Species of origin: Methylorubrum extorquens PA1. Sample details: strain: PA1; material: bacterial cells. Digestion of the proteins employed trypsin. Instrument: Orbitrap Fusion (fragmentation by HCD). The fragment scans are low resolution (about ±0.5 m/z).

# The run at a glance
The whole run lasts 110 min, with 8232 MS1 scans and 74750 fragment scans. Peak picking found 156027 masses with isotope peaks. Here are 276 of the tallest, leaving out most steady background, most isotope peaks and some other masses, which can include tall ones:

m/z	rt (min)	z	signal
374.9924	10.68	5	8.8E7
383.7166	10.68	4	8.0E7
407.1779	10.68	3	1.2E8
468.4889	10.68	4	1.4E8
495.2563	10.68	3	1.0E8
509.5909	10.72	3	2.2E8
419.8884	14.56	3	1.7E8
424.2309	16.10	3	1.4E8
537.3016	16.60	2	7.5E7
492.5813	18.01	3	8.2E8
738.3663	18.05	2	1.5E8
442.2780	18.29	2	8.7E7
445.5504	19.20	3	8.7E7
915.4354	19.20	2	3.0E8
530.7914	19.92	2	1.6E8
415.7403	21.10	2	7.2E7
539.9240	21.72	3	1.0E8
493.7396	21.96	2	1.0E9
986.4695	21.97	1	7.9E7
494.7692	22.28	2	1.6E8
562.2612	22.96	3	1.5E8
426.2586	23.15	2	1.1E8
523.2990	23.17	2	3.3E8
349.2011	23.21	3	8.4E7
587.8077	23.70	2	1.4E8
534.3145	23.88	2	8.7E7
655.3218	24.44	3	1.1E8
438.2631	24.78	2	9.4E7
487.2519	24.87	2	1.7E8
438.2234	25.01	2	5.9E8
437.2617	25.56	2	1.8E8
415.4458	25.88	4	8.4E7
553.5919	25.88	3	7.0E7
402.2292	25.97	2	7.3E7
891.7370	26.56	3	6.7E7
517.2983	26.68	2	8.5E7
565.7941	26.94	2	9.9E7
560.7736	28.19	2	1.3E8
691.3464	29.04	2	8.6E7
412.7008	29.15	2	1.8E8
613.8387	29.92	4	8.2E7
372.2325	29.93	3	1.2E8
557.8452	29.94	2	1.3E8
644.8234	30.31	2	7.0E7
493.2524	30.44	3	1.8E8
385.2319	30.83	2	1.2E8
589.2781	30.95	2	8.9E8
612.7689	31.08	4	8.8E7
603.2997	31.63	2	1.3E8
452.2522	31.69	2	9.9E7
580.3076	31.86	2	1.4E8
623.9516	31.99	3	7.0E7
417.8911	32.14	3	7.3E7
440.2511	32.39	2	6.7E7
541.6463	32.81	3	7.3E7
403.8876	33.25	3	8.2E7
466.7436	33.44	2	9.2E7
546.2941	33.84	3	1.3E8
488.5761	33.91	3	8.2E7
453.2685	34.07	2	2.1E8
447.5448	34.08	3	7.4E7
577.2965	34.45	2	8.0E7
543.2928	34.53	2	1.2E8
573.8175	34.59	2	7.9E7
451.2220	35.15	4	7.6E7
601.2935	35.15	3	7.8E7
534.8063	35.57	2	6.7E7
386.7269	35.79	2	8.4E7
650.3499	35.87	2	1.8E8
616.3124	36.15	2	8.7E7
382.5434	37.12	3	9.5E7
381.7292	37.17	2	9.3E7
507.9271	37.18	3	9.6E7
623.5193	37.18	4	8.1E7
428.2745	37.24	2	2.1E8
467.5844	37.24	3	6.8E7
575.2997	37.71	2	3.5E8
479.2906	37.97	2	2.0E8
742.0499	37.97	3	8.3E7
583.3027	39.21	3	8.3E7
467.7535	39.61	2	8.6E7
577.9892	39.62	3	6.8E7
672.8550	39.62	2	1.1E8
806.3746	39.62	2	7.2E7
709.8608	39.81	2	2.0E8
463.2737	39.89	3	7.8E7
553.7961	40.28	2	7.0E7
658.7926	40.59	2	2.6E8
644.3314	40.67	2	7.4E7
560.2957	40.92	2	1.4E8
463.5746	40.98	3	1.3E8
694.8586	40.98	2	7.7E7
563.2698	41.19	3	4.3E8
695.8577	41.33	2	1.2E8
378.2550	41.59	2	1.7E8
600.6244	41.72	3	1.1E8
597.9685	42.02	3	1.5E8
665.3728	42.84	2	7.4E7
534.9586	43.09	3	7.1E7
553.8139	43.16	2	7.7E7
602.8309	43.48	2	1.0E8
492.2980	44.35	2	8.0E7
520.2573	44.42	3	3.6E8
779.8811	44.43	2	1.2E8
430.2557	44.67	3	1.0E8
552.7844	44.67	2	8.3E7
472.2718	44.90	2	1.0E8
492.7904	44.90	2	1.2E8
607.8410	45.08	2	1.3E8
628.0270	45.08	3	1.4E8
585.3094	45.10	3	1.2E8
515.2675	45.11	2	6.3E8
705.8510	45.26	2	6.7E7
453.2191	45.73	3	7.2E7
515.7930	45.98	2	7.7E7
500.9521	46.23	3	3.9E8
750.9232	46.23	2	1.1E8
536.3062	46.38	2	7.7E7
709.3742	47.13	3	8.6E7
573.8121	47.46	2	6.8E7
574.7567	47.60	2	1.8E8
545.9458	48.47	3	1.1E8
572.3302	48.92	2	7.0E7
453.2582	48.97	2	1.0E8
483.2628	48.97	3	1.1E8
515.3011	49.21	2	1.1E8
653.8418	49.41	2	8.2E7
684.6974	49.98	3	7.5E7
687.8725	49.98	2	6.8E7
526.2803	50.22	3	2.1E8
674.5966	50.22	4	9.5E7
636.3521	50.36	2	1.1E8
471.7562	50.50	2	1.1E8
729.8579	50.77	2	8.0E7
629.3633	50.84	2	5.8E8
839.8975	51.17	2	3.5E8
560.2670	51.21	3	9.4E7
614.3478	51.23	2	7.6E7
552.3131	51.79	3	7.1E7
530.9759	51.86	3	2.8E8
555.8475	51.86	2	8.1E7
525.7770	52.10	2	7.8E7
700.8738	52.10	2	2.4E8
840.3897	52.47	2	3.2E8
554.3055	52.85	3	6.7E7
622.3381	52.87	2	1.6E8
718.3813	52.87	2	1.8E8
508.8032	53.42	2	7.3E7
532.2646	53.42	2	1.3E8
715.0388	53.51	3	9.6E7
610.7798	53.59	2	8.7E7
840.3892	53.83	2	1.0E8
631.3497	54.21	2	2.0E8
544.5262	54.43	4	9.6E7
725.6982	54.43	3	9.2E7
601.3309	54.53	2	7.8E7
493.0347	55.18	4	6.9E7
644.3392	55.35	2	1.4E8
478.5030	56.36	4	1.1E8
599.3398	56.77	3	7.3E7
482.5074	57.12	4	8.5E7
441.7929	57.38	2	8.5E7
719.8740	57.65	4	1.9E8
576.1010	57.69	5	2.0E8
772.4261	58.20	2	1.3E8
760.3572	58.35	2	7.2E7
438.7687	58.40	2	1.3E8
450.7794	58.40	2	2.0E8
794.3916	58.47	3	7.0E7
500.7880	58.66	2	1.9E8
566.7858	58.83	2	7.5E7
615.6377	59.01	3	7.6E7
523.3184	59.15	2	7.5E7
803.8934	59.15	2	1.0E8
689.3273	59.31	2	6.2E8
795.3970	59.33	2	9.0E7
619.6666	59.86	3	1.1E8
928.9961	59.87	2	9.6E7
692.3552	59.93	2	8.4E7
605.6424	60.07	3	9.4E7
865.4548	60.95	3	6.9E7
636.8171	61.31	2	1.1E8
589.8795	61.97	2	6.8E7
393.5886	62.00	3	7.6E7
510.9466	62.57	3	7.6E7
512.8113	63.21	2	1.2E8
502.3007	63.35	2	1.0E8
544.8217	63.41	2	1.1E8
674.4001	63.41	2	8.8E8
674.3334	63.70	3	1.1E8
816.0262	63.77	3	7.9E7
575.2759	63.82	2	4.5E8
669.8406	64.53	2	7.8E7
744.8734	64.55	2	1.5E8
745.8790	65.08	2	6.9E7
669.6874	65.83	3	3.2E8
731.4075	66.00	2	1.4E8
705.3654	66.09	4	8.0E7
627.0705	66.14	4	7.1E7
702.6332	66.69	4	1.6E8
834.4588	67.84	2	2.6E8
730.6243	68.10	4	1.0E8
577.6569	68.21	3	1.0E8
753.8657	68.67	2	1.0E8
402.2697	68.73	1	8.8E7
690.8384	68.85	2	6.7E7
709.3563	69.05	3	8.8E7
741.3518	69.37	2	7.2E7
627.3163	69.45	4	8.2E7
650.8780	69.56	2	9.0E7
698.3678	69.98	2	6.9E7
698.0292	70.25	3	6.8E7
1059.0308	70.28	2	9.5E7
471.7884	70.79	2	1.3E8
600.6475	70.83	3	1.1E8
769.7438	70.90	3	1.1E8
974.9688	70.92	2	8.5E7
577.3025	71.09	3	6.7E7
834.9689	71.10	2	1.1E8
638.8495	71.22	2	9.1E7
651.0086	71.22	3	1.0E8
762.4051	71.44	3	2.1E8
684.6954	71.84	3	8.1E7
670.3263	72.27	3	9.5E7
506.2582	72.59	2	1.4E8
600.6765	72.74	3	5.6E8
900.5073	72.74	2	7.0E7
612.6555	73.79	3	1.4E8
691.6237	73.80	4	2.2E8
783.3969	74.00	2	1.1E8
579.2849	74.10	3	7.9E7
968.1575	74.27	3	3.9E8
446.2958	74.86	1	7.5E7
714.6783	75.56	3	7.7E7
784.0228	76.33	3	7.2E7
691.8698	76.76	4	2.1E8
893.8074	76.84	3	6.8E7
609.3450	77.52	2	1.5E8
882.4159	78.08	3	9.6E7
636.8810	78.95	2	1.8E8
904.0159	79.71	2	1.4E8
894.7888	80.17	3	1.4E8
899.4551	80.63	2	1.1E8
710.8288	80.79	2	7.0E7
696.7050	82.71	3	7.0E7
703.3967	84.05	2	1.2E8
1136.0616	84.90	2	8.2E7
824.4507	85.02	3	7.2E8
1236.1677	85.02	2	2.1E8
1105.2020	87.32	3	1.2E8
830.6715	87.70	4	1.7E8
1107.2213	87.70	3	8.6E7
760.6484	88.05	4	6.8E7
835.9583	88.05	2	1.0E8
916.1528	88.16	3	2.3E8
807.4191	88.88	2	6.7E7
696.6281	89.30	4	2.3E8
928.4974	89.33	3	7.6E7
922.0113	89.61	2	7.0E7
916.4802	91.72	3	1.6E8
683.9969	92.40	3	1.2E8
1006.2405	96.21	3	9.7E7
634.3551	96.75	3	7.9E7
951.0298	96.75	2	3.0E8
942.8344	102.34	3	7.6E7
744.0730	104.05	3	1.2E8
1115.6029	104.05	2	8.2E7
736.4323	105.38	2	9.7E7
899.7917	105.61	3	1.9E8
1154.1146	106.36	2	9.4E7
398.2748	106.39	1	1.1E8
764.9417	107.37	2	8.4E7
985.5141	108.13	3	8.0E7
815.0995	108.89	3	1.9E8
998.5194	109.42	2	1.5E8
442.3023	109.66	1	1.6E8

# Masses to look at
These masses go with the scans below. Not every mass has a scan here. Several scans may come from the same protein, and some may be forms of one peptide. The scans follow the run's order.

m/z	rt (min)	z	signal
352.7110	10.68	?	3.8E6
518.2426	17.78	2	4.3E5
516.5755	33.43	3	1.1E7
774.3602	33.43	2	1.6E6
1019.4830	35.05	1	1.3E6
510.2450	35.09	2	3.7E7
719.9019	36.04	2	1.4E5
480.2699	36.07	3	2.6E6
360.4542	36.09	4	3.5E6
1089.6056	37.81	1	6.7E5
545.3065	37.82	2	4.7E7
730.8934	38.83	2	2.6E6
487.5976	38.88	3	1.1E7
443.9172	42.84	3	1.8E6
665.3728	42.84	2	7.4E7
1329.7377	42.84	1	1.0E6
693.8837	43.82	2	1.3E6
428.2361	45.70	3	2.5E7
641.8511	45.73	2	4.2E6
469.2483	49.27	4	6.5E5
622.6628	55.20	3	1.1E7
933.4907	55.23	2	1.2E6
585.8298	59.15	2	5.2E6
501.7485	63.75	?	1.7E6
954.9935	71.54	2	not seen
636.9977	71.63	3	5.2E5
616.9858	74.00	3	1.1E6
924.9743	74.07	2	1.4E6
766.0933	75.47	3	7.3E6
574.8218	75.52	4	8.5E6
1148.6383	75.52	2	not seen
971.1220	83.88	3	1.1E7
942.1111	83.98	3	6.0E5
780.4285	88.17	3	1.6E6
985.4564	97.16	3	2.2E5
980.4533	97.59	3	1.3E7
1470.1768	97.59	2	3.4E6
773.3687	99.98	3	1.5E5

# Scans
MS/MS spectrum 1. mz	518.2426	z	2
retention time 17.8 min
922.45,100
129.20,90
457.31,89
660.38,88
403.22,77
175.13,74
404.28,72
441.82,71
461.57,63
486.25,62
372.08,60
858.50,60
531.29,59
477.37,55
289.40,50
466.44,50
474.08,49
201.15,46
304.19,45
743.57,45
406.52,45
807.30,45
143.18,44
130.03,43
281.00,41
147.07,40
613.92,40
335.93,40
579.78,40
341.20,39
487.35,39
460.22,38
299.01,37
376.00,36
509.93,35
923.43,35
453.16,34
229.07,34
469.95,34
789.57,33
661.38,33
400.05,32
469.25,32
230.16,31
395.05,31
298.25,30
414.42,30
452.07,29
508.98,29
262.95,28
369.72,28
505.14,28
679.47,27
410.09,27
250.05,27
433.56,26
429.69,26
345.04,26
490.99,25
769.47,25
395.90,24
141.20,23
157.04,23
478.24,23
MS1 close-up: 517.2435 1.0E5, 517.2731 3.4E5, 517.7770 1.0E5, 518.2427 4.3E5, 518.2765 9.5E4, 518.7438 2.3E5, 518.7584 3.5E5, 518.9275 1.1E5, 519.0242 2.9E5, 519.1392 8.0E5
Fragment assignments:
y1 +R: 175.13
y2 +E: 304.19
y3 +V: 403.22
y4 +Q: 531.29
y5 +E: 660.38
y6 +M[+15.9949]: 807.30
y7 +D: 922.45
b2 +ID: 229.07
b4 +M[+15.9949]E: 505.14
y1-18: 157.04
a2: 201.15
y5 isotope: 661.38
y7 isotope: 923.43
Peptide call: IDM[+15.9949]EQVER
Conf.: 0.99
Source protein: Serine hydroxymethyltransferase (glyA, A9VYW6, Methylorubrum extorquens)

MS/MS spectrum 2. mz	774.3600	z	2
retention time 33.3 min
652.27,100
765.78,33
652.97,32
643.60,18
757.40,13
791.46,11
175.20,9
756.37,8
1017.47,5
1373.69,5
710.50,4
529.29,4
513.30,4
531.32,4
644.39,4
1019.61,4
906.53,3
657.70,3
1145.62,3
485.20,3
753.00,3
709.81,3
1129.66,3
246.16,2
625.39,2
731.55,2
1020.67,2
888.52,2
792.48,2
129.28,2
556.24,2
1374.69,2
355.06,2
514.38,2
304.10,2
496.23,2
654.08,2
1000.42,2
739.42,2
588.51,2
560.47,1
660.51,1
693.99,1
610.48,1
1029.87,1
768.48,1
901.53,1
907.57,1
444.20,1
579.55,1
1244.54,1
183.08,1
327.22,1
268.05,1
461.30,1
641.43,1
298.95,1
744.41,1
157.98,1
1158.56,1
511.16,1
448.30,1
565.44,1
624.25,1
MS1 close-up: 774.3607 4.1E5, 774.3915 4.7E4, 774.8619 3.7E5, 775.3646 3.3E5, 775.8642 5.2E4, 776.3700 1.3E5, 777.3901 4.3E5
Compared with scan 1, this peptide measures about 512.23 Da heavier. The peaks in common include that scan's y1 and y4. Shifted by that mass: that scan's b4 to 1017.47 (b8 here).
Fragment assignments:
y1 +R: 175.20
y4 +QVE: 531.32
y6 +ME: 791.46
y7 +D: 906.53
y8 +I: 1019.61
y10^2+ +QR: 652.27
y11^2+ +D: 709.81
b4: 529.29
b6 +ID: 757.40
b8 +ME: 1017.47
b9 +Q: 1145.62
b11 +VE: 1373.69
y4-18: 513.30
y10-18^2+: 643.60
b5-17: 625.39
parent-18^2+: 765.78
y6 isotope: 792.48
y7 isotope: 907.57
y8 isotope: 1020.67
b11 isotope: 1374.69
Peptide call: EDQRIDMEQVER
Conf.: 0.99
Source protein: Serine hydroxymethyltransferase (glyA, A9VYW6, Methylorubrum extorquens)

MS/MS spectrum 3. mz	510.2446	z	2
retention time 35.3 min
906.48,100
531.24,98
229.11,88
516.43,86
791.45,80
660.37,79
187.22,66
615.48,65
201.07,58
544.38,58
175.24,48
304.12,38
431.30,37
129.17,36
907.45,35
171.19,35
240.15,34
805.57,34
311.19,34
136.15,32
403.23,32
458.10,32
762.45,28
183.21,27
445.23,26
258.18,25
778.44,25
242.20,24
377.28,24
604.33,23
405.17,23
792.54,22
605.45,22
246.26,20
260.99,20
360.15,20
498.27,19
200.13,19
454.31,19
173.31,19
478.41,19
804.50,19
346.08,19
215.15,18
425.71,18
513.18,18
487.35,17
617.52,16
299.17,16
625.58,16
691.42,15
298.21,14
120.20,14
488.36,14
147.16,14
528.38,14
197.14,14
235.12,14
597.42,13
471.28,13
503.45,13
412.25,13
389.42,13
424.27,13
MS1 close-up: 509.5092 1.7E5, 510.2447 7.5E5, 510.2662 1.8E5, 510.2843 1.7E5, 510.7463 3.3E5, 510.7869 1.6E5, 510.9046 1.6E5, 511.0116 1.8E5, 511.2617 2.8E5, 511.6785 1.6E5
Relative to scan 1, this peptide measures about 16.00 Da lighter. The peaks in common include scan 1's b2, y1, y2, y3, y4 and y5. Moved by the same mass: scan 1's y6 to 791.45, y7 to 906.48.
Fragment assignments:
y1 +R: 175.24
y2 +E: 304.12
y3 +V: 403.23
y4 +Q: 531.24
y5 +E: 660.37
y6 +M: 791.45
y7 +D: 906.48
b2 +ID: 229.11
b3 +M: 360.15
b4-18: 471.28
a2: 201.07
y6 isotope: 792.54
y7 isotope: 907.45
Peptide call: IDMEQVER
Conf.: 0.99
Source protein: Serine hydroxymethyltransferase (glyA, A9VYW6, Methylorubrum extorquens)

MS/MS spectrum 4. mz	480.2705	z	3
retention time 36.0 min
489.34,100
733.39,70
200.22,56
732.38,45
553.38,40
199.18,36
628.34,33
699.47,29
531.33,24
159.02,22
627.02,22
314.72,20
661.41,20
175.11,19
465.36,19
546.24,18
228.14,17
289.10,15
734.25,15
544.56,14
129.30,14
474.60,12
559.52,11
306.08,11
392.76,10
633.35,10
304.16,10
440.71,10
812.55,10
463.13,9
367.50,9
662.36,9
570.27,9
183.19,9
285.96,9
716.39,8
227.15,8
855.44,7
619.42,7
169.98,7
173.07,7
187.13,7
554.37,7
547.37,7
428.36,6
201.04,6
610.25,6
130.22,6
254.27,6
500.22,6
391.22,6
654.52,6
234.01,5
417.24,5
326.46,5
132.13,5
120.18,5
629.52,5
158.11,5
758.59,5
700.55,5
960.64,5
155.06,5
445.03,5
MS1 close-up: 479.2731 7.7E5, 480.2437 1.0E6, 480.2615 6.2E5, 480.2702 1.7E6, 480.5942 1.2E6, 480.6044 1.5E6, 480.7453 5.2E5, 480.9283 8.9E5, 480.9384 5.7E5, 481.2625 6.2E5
Fragment assignments:
y1 +R: 175.11
y4 +TVR: 531.33
y6^2+ +SY: 391.22
y7^2+ +V: 440.71
y8^2+ +P: 489.34
y9^2+ +K: 553.38
y10^2+ +F: 627.02
y1-17: 158.11
y9-18^2+: 544.56
a2: 306.08
parent-18^3+: 474.60
imm(F): 120.18
imm(W): 159.02
Peptide call: WFKPVSYTVRR
Conf.: 0.99
Source protein: Serine hydroxymethyltransferase (glyA, A9VYW6, Methylorubrum extorquens)

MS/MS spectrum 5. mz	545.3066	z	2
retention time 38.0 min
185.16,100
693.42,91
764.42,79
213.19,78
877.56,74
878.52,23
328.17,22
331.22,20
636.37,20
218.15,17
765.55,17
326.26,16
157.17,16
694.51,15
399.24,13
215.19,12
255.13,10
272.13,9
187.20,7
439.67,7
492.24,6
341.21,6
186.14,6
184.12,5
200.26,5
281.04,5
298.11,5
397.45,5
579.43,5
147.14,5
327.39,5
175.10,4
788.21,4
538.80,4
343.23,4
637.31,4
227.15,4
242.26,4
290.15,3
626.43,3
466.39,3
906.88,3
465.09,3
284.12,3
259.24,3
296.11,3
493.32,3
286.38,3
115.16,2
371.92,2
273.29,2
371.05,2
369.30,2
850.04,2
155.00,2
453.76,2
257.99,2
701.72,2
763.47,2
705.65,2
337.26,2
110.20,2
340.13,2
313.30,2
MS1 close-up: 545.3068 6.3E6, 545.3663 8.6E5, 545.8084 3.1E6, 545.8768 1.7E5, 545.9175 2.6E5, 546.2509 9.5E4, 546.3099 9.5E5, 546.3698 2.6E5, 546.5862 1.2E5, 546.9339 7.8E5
Fragment assignments:
y1 +R: 175.10
y2 +P: 272.13
y4 +GY: 492.24
y5 +S: 579.43
y5^2+: 290.15
y6 +G: 636.37
y7 +G: 693.42
y8 +A: 764.42
y9 +I: 877.56
b2 +VI: 213.19
b3 +I: 326.26
b4 +A: 397.45
y1-18: 157.17
y2-17: 255.13
a2: 185.16
a4: 369.30
y7 isotope: 694.51
y8 isotope: 765.55
y9 isotope: 878.52
Peptide call: VIIAGGSGYPR
Conf.: 0.99
Source protein: Serine hydroxymethyltransferase (glyA, A9VYW6, Methylorubrum extorquens)

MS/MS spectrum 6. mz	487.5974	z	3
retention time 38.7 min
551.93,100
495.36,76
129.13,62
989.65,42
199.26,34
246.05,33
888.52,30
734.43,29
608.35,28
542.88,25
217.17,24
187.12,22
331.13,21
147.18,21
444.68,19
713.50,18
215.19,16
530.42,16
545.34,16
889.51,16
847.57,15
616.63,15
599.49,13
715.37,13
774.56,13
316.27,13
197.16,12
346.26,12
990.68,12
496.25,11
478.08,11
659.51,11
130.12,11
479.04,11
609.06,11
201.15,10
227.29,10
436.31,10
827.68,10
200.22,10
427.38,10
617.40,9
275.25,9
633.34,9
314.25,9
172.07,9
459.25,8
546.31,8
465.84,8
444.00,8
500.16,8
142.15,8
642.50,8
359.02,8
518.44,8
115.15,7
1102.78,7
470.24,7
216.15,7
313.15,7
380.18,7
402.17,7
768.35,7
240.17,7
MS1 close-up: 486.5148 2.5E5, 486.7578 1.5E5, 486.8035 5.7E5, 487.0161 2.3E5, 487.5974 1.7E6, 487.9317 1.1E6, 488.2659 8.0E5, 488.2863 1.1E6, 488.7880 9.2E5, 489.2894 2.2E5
Fragment assignments:
y1 +K: 147.18
y2 +K: 275.25
y3 +A: 346.26
y4 +L: 459.25
y5 +A: 530.42
y6 +E: 659.51
y7 +D: 774.56
y8 +N: 888.52
y8^2+: 444.68
y9 +T: 989.65
y9^2+: 495.36
y10 +L: 1102.78
y10^2+: 551.93
y11^2+ +I: 608.35
b2 +GG: 115.15
b3 +M: 246.05
y1-18: 129.13
y6-17: 642.50
y10-18^2+: 542.88
a6: 545.34
y8 isotope: 889.51
y9 isotope: 990.68
Peptide call: GGMILTNDEALAKK
Conf.: 0.99
Source protein: Serine hydroxymethyltransferase (glyA, A9VYW6, Methylorubrum extorquens)

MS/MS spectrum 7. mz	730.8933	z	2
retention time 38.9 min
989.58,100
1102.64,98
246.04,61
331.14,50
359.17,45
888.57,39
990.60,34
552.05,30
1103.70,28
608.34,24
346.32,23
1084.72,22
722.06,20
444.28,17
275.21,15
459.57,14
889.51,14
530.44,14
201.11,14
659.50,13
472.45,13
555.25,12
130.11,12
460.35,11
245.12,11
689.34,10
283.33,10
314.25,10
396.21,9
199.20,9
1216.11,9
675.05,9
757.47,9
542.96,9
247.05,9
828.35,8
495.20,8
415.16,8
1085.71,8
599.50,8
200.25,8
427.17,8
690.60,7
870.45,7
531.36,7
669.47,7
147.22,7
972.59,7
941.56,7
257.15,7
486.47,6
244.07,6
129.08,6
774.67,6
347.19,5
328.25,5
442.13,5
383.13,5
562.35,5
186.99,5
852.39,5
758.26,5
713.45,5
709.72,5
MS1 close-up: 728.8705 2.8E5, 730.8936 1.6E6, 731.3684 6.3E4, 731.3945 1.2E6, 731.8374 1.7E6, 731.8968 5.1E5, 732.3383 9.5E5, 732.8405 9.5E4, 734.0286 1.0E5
Same neutral mass as scan 6, at another charge and at about the same time. Shared peaks include scan 6's y4, y5, y6, y8, y9, y10, y10^2+ and y11^2+.
Fragment assignments:
y1 +K: 147.22
y2 +K: 275.21
y3 +A: 346.32
y4 +L: 459.57
y5 +A: 530.44
y6 +E: 659.50
y8 +ND: 888.57
y9 +T: 989.58
y10 +L: 1102.64
y10^2+: 552.05
y11^2+ +I: 608.34
b3 +GGM: 246.04
b4 +I: 359.17
b5 +L: 472.45
y1-18: 129.08
y1-17: 130.11
y3-18: 328.25
y7-17: 757.47
y8-18: 870.45
y9-17: 972.59
y9-18^2+: 486.47
y10-18: 1084.72
y10-18^2+: 542.96
y11-18^2+: 599.50
b6-18: 555.25
b7-18: 669.47
a5: 444.28
parent-18^2+: 722.06
y8 isotope: 889.51
y9 isotope: 990.60
y10-18 isotope: 1085.71
y10 isotope: 1103.70
Peptide call: GGMILTNDEALAKK
Conf.: 0.99
Source protein: Serine hydroxymethyltransferase (glyA, A9VYW6, Methylorubrum extorquens)

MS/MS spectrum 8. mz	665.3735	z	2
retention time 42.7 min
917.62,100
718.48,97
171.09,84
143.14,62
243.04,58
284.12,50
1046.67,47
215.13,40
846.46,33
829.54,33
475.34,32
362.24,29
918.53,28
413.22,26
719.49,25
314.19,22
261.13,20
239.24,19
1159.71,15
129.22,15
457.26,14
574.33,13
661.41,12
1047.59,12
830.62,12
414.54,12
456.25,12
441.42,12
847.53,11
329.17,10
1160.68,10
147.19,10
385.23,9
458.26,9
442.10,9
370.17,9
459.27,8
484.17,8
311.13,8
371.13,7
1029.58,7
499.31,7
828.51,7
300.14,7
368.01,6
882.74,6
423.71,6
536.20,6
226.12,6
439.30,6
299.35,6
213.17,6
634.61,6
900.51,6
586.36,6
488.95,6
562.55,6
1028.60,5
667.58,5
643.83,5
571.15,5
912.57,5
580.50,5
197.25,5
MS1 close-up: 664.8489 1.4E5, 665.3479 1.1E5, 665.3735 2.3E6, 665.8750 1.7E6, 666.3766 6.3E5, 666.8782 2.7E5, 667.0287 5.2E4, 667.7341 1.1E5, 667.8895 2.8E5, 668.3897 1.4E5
Fragment assignments:
y1 +K: 147.19
y2 +N: 261.13
y3 +T: 362.24
y4 +L: 475.34
y5 +V: 574.33
y6 +S: 661.41
y7 +G: 718.48
y8 +Q: 846.46
y8^2+: 423.71
y9 +A: 917.62
y10 +E: 1046.67
y11 +L: 1159.71
y11^2+: 580.50
b2 +AV: 171.09
b3 +L: 284.12
b4 +E: 413.22
b5 +A: 484.17
y1-18: 129.22
y4-18: 457.26
y8-18: 828.51
y9-17: 900.51
y10-18: 1028.60
y10-17: 1029.58
a2: 143.14
a4: 385.23
a5: 456.25
y7 isotope: 719.49
y8 isotope: 847.53
y9 isotope: 918.53
y10 isotope: 1047.59
y11 isotope: 1160.68
Peptide call: AVLEAQGSVLTNK
Conf.: 0.99
Source protein: Serine hydroxymethyltransferase (glyA, A9VYW6, Methylorubrum extorquens)

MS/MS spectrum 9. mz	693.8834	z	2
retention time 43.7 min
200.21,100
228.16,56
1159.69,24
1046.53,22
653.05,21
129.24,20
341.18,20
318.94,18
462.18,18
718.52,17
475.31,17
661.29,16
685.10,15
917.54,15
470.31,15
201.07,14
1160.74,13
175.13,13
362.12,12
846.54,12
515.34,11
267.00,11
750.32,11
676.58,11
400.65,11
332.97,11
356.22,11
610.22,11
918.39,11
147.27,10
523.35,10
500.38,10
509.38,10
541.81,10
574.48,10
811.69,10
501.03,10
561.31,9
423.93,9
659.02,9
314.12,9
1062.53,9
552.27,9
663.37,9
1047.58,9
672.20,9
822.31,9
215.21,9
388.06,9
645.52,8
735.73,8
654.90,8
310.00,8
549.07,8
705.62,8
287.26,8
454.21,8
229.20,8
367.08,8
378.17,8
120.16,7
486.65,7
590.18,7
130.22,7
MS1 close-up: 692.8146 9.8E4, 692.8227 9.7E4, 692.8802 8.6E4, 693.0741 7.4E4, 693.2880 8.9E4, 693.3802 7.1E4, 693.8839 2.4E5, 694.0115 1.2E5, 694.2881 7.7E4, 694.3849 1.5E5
Compared with scan 8, the neutral mass is about 57.02 Da heavier. Recurring here: scan 8's y5, y6, y7, y8, y8^2+, y9, y10 and y11. Moved by the same mass: scan 8's b2 to 228.16, b3 to 341.18, b4 to 470.31.
Fragment assignments:
y1 +K: 147.27
y3 +TN: 362.12
y4 +L: 475.31
y5 +V: 574.48
y6 +S: 661.29
y7 +G: 718.52
y8 +Q: 846.54
y8^2+: 423.93
y9 +A: 917.54
y10 +E: 1046.53
y11 +L: 1159.69
b2 +[+57.0215]-AV: 228.16
b3 +L: 341.18
b4 +E: 470.31
b5-18: 523.35
a2: 200.21
parent-18^2+: 685.10
y9 isotope: 918.39
y10 isotope: 1047.58
y11 isotope: 1160.74
Peptide call: [+57.0215]-AVLEAQGSVLTNK
Conf.: 0.75
Source protein: Serine hydroxymethyltransferase (glyA, A9VYW6, Methylorubrum extorquens), if the peptide is right

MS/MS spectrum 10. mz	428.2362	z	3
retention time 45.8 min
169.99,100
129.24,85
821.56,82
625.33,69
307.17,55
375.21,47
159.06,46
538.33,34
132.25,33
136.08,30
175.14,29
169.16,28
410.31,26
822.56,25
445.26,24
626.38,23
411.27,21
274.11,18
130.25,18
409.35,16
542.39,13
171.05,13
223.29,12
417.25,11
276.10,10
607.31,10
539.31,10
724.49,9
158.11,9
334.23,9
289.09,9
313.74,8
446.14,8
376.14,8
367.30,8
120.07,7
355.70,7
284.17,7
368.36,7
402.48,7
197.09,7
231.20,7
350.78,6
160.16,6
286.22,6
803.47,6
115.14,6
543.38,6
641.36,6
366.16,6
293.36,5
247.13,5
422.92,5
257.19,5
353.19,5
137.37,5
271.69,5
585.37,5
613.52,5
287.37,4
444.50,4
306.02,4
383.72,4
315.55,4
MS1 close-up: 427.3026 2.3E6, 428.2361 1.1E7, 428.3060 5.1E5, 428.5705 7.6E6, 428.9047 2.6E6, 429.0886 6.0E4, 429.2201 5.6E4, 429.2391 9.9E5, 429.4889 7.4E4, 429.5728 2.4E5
Fragment assignments:
y1 +R: 175.14
y2 +V: 274.11
y3 +T: 375.21
y4 +Y: 538.33
y5 +S: 625.33
y6 +V: 724.49
y7 +P: 821.56
b2 +WF: 334.23
y1-17: 158.11
y2-17: 257.19
y5-18: 607.31
y7-18: 803.47
b3-17: 445.26
b5-17: 641.36
imm(F): 120.07
imm(Y): 136.08
imm(W): 159.06
y3 isotope: 376.14
b3-17 isotope: 446.14
y4 isotope: 539.31
y5 isotope: 626.38
y7 isotope: 822.56
Peptide call: WFKPVSYTVR
Conf.: 0.99
Source protein: Serine hydroxymethyltransferase (glyA, A9VYW6, Methylorubrum extorquens)

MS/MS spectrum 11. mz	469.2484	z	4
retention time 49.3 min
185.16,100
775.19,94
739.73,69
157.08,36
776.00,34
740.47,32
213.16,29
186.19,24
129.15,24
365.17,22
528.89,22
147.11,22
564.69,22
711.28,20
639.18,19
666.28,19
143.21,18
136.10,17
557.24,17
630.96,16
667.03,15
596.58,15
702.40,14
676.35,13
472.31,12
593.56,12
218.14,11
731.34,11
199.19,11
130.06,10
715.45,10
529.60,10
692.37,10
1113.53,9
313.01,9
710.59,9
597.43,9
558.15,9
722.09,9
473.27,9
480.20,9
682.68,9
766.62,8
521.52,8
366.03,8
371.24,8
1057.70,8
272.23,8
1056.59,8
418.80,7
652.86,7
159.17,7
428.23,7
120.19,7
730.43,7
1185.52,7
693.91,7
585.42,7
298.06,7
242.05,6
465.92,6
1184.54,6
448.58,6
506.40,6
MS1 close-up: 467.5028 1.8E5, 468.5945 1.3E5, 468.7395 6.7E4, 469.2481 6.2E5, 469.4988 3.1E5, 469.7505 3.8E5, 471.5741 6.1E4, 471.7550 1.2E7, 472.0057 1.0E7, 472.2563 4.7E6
Relative to scan 5, the neutral mass is about 784.37 Da heavier. Shared peaks include scan 5's b2. Moved by the same mass, divided by the ion's charge: that scan's y2 to 1056.59 (y8 here), y5^2+ to 682.68 (y11^2+ here).
Fragment assignments:
y1 +K: 147.11
y2 +A: 218.14
y3 +F: 365.17
y4 +D: 480.20
y5 +W: 666.28
y8 +PRH: 1056.59
y8^2+: 528.89
y10^2+ +GY: 639.18
y11^2+ +S: 682.68
y12^2+ +G: 711.28
y13^2+ +G: 739.73
y14^2+ +A: 775.19
b2 +VI: 213.16
y1-18: 129.15
y13-18^2+: 730.43
a2: 185.16
imm(F): 120.19
imm(Y): 136.10
imm(W): 159.17
Peptide call: VIIAGGSGYPRHWDFAK
Conf.: 0.98
Source protein: Serine hydroxymethyltransferase (glyA, A9VYW6, Methylorubrum extorquens)

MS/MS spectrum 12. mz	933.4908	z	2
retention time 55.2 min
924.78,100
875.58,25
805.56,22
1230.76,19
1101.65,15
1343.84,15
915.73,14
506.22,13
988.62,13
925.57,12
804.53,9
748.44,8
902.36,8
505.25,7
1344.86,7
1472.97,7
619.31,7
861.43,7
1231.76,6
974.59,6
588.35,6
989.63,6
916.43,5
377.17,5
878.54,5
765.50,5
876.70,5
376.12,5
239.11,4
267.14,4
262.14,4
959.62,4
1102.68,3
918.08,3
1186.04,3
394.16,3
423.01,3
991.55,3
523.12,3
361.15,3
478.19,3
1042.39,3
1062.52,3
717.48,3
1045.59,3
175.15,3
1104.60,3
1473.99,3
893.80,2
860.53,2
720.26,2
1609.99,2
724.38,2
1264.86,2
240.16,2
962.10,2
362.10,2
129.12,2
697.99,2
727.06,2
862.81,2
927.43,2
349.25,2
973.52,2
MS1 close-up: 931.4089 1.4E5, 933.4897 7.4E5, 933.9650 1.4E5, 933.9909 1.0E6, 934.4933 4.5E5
Fragment assignments:
y1 +R: 175.15
y2 +S: 262.14
y3 +V: 361.15
y5 +NI: 588.35
y6 +E: 717.48
y7 +S: 804.53
y8 +A: 875.58
y9 +I: 988.62
y10 +L: 1101.65
y11 +E: 1230.76
y12 +I: 1343.84
y13 +E: 1472.97
y14 +H: 1609.99
y14^2+: 805.56
b3 +QQH: 394.16
b6 +EIE: 765.50
b7 +L: 878.54
b8 +I: 991.55
b9 +A: 1062.52
b2-18: 239.11
b3-18: 376.12
b3-17: 377.17
b4-18: 505.25
b4-17: 506.22
b5-17: 619.31
b6-17: 748.44
b7-18: 860.53
b7-17: 861.43
b8-18: 973.52
b8-17: 974.59
b9-17: 1045.59
parent-18^2+: 924.78
y8 isotope: 876.70
y9 isotope: 989.63
y10 isotope: 1102.68
y11 isotope: 1231.76
y12 isotope: 1344.86
y13 isotope: 1473.99
Peptide call: QQHEIELIASENIVSR
Conf.: 0.99
Source protein: Serine hydroxymethyltransferase (glyA, A9VYW6, Methylorubrum extorquens)

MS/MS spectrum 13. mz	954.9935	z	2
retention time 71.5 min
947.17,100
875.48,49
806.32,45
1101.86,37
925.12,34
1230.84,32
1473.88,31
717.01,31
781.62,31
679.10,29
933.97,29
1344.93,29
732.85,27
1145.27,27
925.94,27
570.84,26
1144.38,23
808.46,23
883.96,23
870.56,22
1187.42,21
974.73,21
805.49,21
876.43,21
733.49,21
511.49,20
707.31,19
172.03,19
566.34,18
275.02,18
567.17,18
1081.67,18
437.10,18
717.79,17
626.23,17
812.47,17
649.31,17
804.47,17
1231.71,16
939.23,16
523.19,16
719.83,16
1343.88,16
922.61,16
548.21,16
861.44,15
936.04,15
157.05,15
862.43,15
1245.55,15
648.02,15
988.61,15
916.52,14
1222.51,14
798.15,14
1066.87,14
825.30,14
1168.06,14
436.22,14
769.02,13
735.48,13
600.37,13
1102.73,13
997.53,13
Relative to scan 12, the neutral mass is about 43.01 Da heavier. Shared peaks include scan 12's y7, y8, y9, y10, y11, y12 and y14^2+. Moved by the same mass: scan 12's b3 to 437.10, b6 to 808.46.
Fragment assignments:
y7: 804.47
y8 +A: 875.48
y9 +I: 988.61
y10 +L: 1101.86
y11 +E: 1230.84
y12 +I: 1343.88
y14^2+ +HE: 805.49
b1 +[+43.0058]-Q: 172.03
b3 +QH: 437.10
b4 +E: 566.34
b6 +IE: 808.46
y1-18: 157.05
b4-18: 548.21
y8 isotope: 876.43
y10 isotope: 1102.73
y11 isotope: 1231.71
Peptide call: [+43.0058]-QQHEIELIASENIVSR
Conf.: 0.90
Source protein: Serine hydroxymethyltransferase (glyA, A9VYW6, Methylorubrum extorquens)

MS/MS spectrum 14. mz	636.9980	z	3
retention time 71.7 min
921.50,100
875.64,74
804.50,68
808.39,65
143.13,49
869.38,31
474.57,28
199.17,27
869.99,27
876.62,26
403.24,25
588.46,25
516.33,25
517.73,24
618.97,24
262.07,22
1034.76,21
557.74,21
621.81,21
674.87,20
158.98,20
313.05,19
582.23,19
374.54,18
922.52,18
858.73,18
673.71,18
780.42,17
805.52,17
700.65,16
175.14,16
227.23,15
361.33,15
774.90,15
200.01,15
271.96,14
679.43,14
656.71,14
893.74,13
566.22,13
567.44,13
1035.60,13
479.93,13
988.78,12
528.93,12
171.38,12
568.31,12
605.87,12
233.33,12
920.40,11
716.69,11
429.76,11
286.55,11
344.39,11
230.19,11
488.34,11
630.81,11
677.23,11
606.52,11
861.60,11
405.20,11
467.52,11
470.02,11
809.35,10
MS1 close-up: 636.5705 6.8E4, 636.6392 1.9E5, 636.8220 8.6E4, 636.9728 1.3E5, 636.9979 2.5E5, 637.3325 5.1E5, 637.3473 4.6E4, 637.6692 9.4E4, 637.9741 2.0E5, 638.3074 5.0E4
The same neutral mass as scan 13, in a different charge state and at about the same time. The peaks in common include that scan's b4, b6, y7, y8 and y9.
Fragment assignments:
y1 +R: 175.14
y2 +S: 262.07
y3 +V: 361.33
y4 +I: 474.57
y5 +N: 588.46
y7 +SE: 804.50
y8 +A: 875.64
y9 +I: 988.78
y15^2+: 869.38
b4: 566.22
b5 +I: 679.43
b6 +E: 808.39
b7 +L: 921.50
b8 +I: 1034.76
b13^2+: 774.90
b6 isotope: 809.35
y8 isotope: 876.62
b7 isotope: 922.52
b8 isotope: 1035.60
Peptide call: [+43.0058]-QQHEIELIASENIVSR
Conf.: 0.85
Source protein: Serine hydroxymethyltransferase (glyA, A9VYW6, Methylorubrum extorquens)

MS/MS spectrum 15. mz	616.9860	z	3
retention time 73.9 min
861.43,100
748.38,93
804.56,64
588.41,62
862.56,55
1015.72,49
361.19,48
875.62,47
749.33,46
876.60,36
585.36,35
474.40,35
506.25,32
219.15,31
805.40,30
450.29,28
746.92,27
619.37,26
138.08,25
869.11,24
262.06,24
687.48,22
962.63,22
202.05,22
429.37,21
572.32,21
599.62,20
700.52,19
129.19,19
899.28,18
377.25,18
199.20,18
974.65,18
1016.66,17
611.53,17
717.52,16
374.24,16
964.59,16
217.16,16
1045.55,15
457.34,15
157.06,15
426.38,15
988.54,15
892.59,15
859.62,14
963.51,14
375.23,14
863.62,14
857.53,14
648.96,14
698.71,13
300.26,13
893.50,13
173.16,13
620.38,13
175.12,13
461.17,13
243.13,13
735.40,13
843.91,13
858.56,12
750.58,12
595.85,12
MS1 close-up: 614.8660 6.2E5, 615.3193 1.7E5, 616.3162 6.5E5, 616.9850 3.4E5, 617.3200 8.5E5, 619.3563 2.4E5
Against scan 12, this peptide measures about 17.03 Da lighter. Recurring here: scan 12's y1, y2, y3, y5, y6, y7, y8 and y9. Moved by the same mass: scan 12's b3 to 377.25, b6 to 748.38, b7 to 861.43, b8 to 974.65, b9 to 1045.55.
Fragment assignments:
y1 +R: 175.12
y2 +S: 262.06
y3 +V: 361.19
y4 +I: 474.40
y5 +N: 588.41
y6 +E: 717.52
y7 +S: 804.56
y8 +A: 875.62
y9 +I: 988.54
b3 +[-17.0265]-QQH: 377.25
b4 +E: 506.25
b5 +I: 619.37
b6 +E: 748.38
b7 +L: 861.43
b8 +I: 974.65
b9 +A: 1045.55
y4-17: 457.34
y8-18: 857.53
b5 isotope: 620.38
b6 isotope: 749.33
b7 isotope: 862.56
Peptide call: [-17.0265]-QQHEIELIASENIVSR
Conf.: 0.99
Source protein: Serine hydroxymethyltransferase (glyA, A9VYW6, Methylorubrum extorquens)

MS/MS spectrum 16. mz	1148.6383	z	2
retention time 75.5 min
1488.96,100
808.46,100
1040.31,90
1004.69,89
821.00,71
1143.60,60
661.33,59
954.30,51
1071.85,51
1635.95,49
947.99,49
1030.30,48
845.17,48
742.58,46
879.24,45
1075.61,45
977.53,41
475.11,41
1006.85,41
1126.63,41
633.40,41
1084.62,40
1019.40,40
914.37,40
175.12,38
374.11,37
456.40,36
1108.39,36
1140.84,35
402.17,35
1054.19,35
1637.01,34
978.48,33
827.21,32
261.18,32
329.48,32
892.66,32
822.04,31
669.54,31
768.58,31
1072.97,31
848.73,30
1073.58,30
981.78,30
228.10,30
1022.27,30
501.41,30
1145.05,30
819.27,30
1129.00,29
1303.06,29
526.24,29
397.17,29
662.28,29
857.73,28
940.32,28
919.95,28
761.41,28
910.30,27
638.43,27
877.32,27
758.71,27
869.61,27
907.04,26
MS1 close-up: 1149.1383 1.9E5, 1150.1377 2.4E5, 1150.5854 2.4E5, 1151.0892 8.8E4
Fragment assignments:
y4: 402.17
y5 +V: 501.41
y6 +H: 638.43
y15: 1488.96
y16 +F: 1635.95
y19^2+ +SAI: 954.30
y21^2+ +FN: 1084.62
b6: 661.33
b7 +F: 808.46
b10 +PGL: 1075.61
b18^2+: 947.99
b19^2+ +I: 1004.69
b20^2+ +A: 1040.31
a6: 633.40
b6 isotope: 662.28
y16 isotope: 1637.01
Peptide call: KFNSAIFPGLQGGPLMHVIAAK
Conf.: 0.99
Source protein: Serine hydroxymethyltransferase (glyA, A9VYW6, Methylorubrum extorquens)

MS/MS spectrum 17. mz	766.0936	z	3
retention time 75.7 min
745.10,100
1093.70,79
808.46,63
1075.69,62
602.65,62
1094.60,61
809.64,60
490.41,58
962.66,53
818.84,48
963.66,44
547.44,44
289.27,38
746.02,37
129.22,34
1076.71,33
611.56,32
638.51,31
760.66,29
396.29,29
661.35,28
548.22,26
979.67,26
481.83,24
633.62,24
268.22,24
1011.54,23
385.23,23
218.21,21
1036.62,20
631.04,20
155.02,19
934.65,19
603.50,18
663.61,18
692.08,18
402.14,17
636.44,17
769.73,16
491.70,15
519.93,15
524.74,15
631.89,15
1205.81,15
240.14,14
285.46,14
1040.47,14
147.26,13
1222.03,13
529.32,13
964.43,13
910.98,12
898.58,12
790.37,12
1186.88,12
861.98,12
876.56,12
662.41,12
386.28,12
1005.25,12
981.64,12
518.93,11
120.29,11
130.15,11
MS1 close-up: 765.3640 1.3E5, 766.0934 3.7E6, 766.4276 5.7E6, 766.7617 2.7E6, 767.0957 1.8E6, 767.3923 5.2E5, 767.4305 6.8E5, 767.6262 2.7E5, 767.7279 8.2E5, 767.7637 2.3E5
The same neutral mass as scan 16, at another charge and at about the same time. Recurring here: that scan's b6, b7, b20^2+ and y6.
Fragment assignments:
y1 +K: 147.26
y2 +A: 218.21
y3 +A: 289.27
y6 +HVI: 638.51
y9 +PLM: 979.67
y9^2+: 490.41
y10 +G: 1036.62
y10^2+: 518.93
y11 +G: 1093.70
y11^2+: 547.44
y12^2+ +Q: 611.56
y15^2+ +PGL: 745.10
y16^2+ +F: 818.84
y18^2+ +AI: 910.98
y19^3+ +S: 636.44
y20^2+ +N: 1011.54
b6: 661.35
b7 +F: 808.46
b9 +PG: 962.66
b9^2+: 481.83
b11^2+ +LQ: 602.65
b12^2+ +G: 631.04
b17^2+: 898.58
b20^2+ +VIA: 1040.47
y1-18: 129.22
y4-17 or y7^2+: 385.23
b10 or b21^2+: 1075.69
imm(F): 120.29
b6 isotope: 662.41
y11 isotope: 1094.60
Peptide call: KFNSAIFPGLQGGPLMHVIAAK
Conf.: 0.99
Source protein: Serine hydroxymethyltransferase (glyA, A9VYW6, Methylorubrum extorquens)

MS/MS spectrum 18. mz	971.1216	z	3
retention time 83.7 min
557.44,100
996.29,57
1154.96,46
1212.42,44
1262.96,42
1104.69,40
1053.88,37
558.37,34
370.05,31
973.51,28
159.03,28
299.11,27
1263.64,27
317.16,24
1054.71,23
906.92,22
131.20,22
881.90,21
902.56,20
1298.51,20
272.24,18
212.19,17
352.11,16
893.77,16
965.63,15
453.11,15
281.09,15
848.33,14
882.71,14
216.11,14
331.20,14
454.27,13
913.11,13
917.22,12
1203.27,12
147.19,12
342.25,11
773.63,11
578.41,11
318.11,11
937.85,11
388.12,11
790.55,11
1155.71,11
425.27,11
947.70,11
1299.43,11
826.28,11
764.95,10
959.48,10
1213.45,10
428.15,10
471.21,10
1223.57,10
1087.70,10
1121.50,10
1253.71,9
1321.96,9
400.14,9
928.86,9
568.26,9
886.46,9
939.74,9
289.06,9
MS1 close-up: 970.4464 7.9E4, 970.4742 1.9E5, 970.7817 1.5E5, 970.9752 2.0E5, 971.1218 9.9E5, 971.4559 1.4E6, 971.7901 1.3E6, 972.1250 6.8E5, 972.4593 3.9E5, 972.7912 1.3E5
Fragment assignments:
y1 +K: 147.19
y3 +IA: 331.20
y5 +PE: 557.44
y7 +TD: 773.63
y8 +E: 902.56
y9 +A: 973.51
y11 +HL: 1223.57
y14^2+ +FSA: 764.95
y16^2+ +SF: 881.90
y17^2+ +D: 939.74
y18^2+ +L: 996.29
y19^2+ +D: 1053.88
y21^2+ +TT: 1154.96
y22^2+ +D: 1212.42
y23^2+ +T: 1262.96
y24^2+ +A: 1298.51
b2 +SA: 159.03
b3 +G: 216.11
b4 +T: 317.16
b5 +A: 388.12
y22-18^2+: 1203.27
b4-18: 299.11
b6-18: 471.21
a2: 131.20
a12: 1121.50
y5 isotope: 558.37
Peptide call: SAGTATDTTDLDSFFSAHLAETDPEIAK
Conf.: 0.99
Source protein: Serine hydroxymethyltransferase (glyA, A9VYW6, Methylorubrum extorquens)

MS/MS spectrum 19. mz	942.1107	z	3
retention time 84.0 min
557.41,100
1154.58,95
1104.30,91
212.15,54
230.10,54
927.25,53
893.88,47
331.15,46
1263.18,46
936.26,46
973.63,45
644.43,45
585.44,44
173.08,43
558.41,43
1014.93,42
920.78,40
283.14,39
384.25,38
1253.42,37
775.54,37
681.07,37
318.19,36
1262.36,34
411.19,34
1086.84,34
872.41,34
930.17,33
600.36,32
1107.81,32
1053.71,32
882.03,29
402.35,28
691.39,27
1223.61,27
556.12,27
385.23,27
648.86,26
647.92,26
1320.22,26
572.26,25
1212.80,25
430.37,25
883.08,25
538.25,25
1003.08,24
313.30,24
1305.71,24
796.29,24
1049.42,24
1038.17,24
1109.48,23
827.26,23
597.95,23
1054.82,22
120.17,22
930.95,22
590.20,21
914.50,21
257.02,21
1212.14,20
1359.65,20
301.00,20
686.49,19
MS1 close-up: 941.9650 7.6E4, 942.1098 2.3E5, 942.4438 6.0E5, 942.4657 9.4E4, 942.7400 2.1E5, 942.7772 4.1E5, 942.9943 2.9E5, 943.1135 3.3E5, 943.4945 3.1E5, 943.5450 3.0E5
Against scan 18, the neutral mass is about 87.03 Da lighter. Shared peaks include scan 18's y3, y5, y9, y11, y16^2+, y19^2+, y21^2+ and y22^2+. Shifted by that mass: scan 18's b4 to 230.10 (b3 here), b5 to 301.00 (b4 here).
Fragment assignments:
y3 +IAK: 331.15
y5 +PE: 557.41
y9: 973.63
y10 +L: 1086.84
y11 +H: 1223.61
y12^2+ +A: 647.92
y16^2+: 882.03
y19^2+ +DLD: 1053.71
y20^2+ +T: 1104.30
y21^2+ +T: 1154.58
y22^2+ +D: 1212.14
b3 +AGT: 230.10
b4 +A: 301.00
b5 +T: 402.35
b13^2+: 648.86
y3-18: 313.30
b3-18: 212.15
b4-18: 283.14
b5-18: 384.25
y13^2+ or a8: 691.39
parent-18^3+: 936.26
imm(F): 120.17
y5 isotope: 558.41
Peptide call: AGTATDTTDLDSFFSAHLAETDPEIAK
Conf.: 0.99
Source protein: Serine hydroxymethyltransferase (glyA, A9VYW6, Methylorubrum extorquens)

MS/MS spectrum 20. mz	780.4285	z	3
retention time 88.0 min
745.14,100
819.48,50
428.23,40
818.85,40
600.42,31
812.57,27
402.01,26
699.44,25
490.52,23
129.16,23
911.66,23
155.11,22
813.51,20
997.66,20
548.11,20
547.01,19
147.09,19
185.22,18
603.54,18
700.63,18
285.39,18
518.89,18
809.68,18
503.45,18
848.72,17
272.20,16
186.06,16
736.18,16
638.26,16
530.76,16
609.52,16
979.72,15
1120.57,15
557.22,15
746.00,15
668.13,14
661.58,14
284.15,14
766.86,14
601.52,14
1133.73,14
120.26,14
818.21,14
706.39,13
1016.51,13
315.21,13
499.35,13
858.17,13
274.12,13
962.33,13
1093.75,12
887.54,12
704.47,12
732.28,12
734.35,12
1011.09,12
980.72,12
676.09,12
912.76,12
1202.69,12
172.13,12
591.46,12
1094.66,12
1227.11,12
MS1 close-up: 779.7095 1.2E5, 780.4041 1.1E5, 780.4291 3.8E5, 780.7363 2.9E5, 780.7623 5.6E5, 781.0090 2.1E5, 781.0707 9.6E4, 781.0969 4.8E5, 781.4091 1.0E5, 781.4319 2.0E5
Compared with scan 17, the neutral mass is about 43.00 Da heavier. The peaks in common include scan 17's y6, y9, y9^2+, y10^2+, y11, y15^2+, y16^2+ and y20^2+. Moved by the same mass, divided by the ion's charge: that scan's b6 to 704.47, b9^2+ to 503.45.
Fragment assignments:
y1 +K: 147.09
y6: 638.26
y9 +PLM: 979.72
y9^2+: 490.52
y10^2+ +G: 518.89
y11 +G: 1093.75
y13^2+ +LQ: 668.13
y15^2+ +PG: 745.14
y16^2+ +F: 818.85
y20^2+: 1011.09
b5: 591.46
b6 +I: 704.47
b9^2+ +FPG: 503.45
y3-17: 272.20
imm(F): 120.26
y9 isotope: 980.72
Peptide call: K[+43.0058]FNSAIFPGLQGGPLMHVIAAK
Conf.: 0.70
Runners-up: [+43.0058]-KFNSAIFPGLQGGPLMHVIAAK (0.20)
Source protein: Serine hydroxymethyltransferase (glyA, A9VYW6, Methylorubrum extorquens)

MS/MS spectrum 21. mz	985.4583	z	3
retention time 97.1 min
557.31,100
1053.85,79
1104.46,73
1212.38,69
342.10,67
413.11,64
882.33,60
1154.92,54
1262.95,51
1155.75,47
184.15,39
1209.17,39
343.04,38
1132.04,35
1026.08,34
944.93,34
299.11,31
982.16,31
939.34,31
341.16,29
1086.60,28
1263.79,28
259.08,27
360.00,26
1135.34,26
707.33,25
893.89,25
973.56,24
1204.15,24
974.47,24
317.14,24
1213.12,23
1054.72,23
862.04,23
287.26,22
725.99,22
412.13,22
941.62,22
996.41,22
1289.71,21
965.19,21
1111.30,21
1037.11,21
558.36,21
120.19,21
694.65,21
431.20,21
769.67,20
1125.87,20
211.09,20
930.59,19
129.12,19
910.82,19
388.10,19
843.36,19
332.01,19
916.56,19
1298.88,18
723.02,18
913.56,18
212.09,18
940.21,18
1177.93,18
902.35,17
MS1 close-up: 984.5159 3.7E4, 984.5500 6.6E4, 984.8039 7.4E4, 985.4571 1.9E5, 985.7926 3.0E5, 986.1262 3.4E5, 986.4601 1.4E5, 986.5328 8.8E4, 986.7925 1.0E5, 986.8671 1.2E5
Relative to scan 18, this peptide measures about 43.01 Da heavier. The peaks in common include scan 18's y9, y16^2+, y17^2+, y18^2+, y19^2+, y21^2+, y22^2+ and y23^2+. Moved by the same mass: that scan's b3 to 259.08, b4 to 360.00, b5 to 431.20.
Fragment assignments:
y5: 557.31
y8 +ETD: 902.35
y9 +A: 973.56
y10 +L: 1086.60
y16^2+: 882.33
y17^2+ +D: 939.34
y18^2+ +L: 996.41
y19^2+ +D: 1053.85
y20^2+ +T: 1104.46
y21^2+ +T: 1154.92
y22^2+ +D: 1212.38
y23^2+ +T: 1262.95
b3 +[+43.0058]-SAG: 259.08
b4 +T: 360.00
b5 +A: 431.20
y1-18: 129.12
y17-18^2+: 930.59
b4-18: 342.10
b5-18: 413.11
imm(F): 120.19
y5 isotope: 558.36
Peptide call: [+43.0058]-SAGTATDTTDLDSFFSAHLAETDPEIAK
Conf.: 0.90
Source protein: Serine hydroxymethyltransferase (glyA, A9VYW6, Methylorubrum extorquens)

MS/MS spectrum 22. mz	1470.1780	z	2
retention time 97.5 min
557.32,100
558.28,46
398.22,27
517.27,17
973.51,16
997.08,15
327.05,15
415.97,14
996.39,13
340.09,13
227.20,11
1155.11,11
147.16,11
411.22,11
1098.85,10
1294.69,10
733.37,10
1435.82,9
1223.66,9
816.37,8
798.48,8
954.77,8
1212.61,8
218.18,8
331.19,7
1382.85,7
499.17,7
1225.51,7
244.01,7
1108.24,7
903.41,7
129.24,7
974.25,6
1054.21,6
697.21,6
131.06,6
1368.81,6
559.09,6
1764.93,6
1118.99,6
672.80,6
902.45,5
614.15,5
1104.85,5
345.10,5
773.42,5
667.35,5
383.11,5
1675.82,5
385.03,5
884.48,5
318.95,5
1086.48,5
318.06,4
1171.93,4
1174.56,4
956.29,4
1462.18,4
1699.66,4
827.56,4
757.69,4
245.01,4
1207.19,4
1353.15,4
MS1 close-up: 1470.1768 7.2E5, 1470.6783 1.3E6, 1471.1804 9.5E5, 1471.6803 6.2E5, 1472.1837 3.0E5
Relative to scan 18, the neutral mass is about 28.00 Da heavier. The peaks in common include that scan's y1, y3, y5, y7, y8, y9, y11 and y18^2+. Moved by the same mass: scan 18's b3 to 244.01, b4 to 345.10.
Fragment assignments:
y1 +K: 147.16
y2 +A: 218.18
y3 +I: 331.19
y5 +PE: 557.32
y7 +TD: 773.42
y8 +E: 902.45
y9 +A: 973.51
y10 +L: 1086.48
y11 +H: 1223.66
y12 +A: 1294.69
y15 +FFS: 1675.82
y18^2+ +LDS: 996.39
b3 +[+27.9949]-SAG: 244.01
b4 +T: 345.10
b6 +AT: 517.27
b8 +DT: 733.37
y1-18: 129.24
y8-18: 884.48
b4-18: 327.05
b5-18: 398.22
b6-18: 499.17
b7-18: 614.15
b9-18: 816.37
y5 isotope: 558.28
Peptide call: [+27.9949]-SAGTATDTTDLDSFFSAHLAETDPEIAK
Conf.: 0.90
Source protein: Serine hydroxymethyltransferase (glyA, A9VYW6, Methylorubrum extorquens)

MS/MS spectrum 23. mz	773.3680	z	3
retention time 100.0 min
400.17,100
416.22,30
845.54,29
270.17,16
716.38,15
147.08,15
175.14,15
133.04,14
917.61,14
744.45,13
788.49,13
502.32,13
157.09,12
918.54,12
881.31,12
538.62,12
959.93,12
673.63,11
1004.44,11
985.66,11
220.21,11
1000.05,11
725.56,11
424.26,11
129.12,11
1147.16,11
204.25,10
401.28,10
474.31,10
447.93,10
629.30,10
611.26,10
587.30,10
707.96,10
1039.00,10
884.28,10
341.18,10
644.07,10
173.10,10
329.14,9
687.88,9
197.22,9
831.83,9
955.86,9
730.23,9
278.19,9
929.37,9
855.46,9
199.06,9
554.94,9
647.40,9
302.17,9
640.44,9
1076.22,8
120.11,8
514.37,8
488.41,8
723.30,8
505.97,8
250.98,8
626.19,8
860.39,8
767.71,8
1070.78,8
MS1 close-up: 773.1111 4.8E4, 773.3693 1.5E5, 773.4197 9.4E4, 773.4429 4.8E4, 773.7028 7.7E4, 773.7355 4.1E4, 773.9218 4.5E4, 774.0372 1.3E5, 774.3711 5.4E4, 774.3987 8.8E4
Fragment assignments: none made
Peptide call: no peptide assigned

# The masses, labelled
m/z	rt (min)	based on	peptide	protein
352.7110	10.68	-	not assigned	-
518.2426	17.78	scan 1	IDM[+15.9949]EQVER	glyA
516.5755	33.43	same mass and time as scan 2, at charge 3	EDQRIDMEQVER	glyA
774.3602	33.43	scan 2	EDQRIDMEQVER	glyA
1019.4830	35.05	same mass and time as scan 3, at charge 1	IDMEQVER	glyA
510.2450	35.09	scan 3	IDMEQVER	glyA
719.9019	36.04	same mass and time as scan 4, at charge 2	WFKPVSYTVRR	glyA
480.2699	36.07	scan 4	WFKPVSYTVRR	glyA
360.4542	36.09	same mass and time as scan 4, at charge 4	WFKPVSYTVRR	glyA
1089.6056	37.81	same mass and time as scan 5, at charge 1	VIIAGGSGYPR	glyA
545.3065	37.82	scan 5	VIIAGGSGYPR	glyA
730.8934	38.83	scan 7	GGMILTNDEALAKK	glyA
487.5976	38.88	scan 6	GGMILTNDEALAKK	glyA
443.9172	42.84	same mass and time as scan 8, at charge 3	AVLEAQGSVLTNK	glyA
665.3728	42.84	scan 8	AVLEAQGSVLTNK	glyA
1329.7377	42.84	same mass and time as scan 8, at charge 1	AVLEAQGSVLTNK	glyA
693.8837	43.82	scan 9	[+57.0215]-AVLEAQGSVLTNK (uncertain)	glyA, if the peptide is right
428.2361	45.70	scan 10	WFKPVSYTVR	glyA
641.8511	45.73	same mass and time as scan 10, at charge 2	WFKPVSYTVR	glyA
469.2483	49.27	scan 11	VIIAGGSGYPRHWDFAK	glyA
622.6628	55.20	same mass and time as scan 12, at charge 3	QQHEIELIASENIVSR	glyA
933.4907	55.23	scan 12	QQHEIELIASENIVSR	glyA
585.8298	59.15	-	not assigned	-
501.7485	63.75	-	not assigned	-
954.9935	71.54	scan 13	[+43.0058]-QQHEIELIASENIVSR	glyA
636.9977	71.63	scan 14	[+43.0058]-QQHEIELIASENIVSR	glyA
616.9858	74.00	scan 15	[-17.0265]-QQHEIELIASENIVSR	glyA
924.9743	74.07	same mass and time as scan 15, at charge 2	[-17.0265]-QQHEIELIASENIVSR	glyA
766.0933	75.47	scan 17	KFNSAIFPGLQGGPLMHVIAAK	glyA
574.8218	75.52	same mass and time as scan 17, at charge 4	KFNSAIFPGLQGGPLMHVIAAK	glyA
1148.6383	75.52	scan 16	KFNSAIFPGLQGGPLMHVIAAK	glyA
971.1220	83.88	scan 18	SAGTATDTTDLDSFFSAHLAETDPEIAK	glyA
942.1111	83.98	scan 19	AGTATDTTDLDSFFSAHLAETDPEIAK	glyA
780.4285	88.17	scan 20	K[+43.0058]FNSAIFPGLQGGPLMHVIAAK (site uncertain)	glyA
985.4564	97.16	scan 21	[+43.0058]-SAGTATDTTDLDSFFSAHLAETDPEIAK	glyA
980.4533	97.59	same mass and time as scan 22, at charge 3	[+27.9949]-SAGTATDTTDLDSFFSAHLAETDPEIAK	glyA
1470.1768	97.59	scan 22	[+27.9949]-SAGTATDTTDLDSFFSAHLAETDPEIAK	glyA
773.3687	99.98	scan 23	not assigned	-

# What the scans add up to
- Scans 1, 2, 3, 4, 5, 6, 7, 8, 10, 11, 12, 13, 14, 15, 16, 17, 18, 19, 20, 21 and 22: 12 peptides of Serine hydroxymethyltransferase (glyA, A9VYW6, Methylorubrum extorquens). These scans cover residues 2-29, 38-66, 151-173, 182-198 and 249-283 of its 434 residues. Scan 9 may belong here too.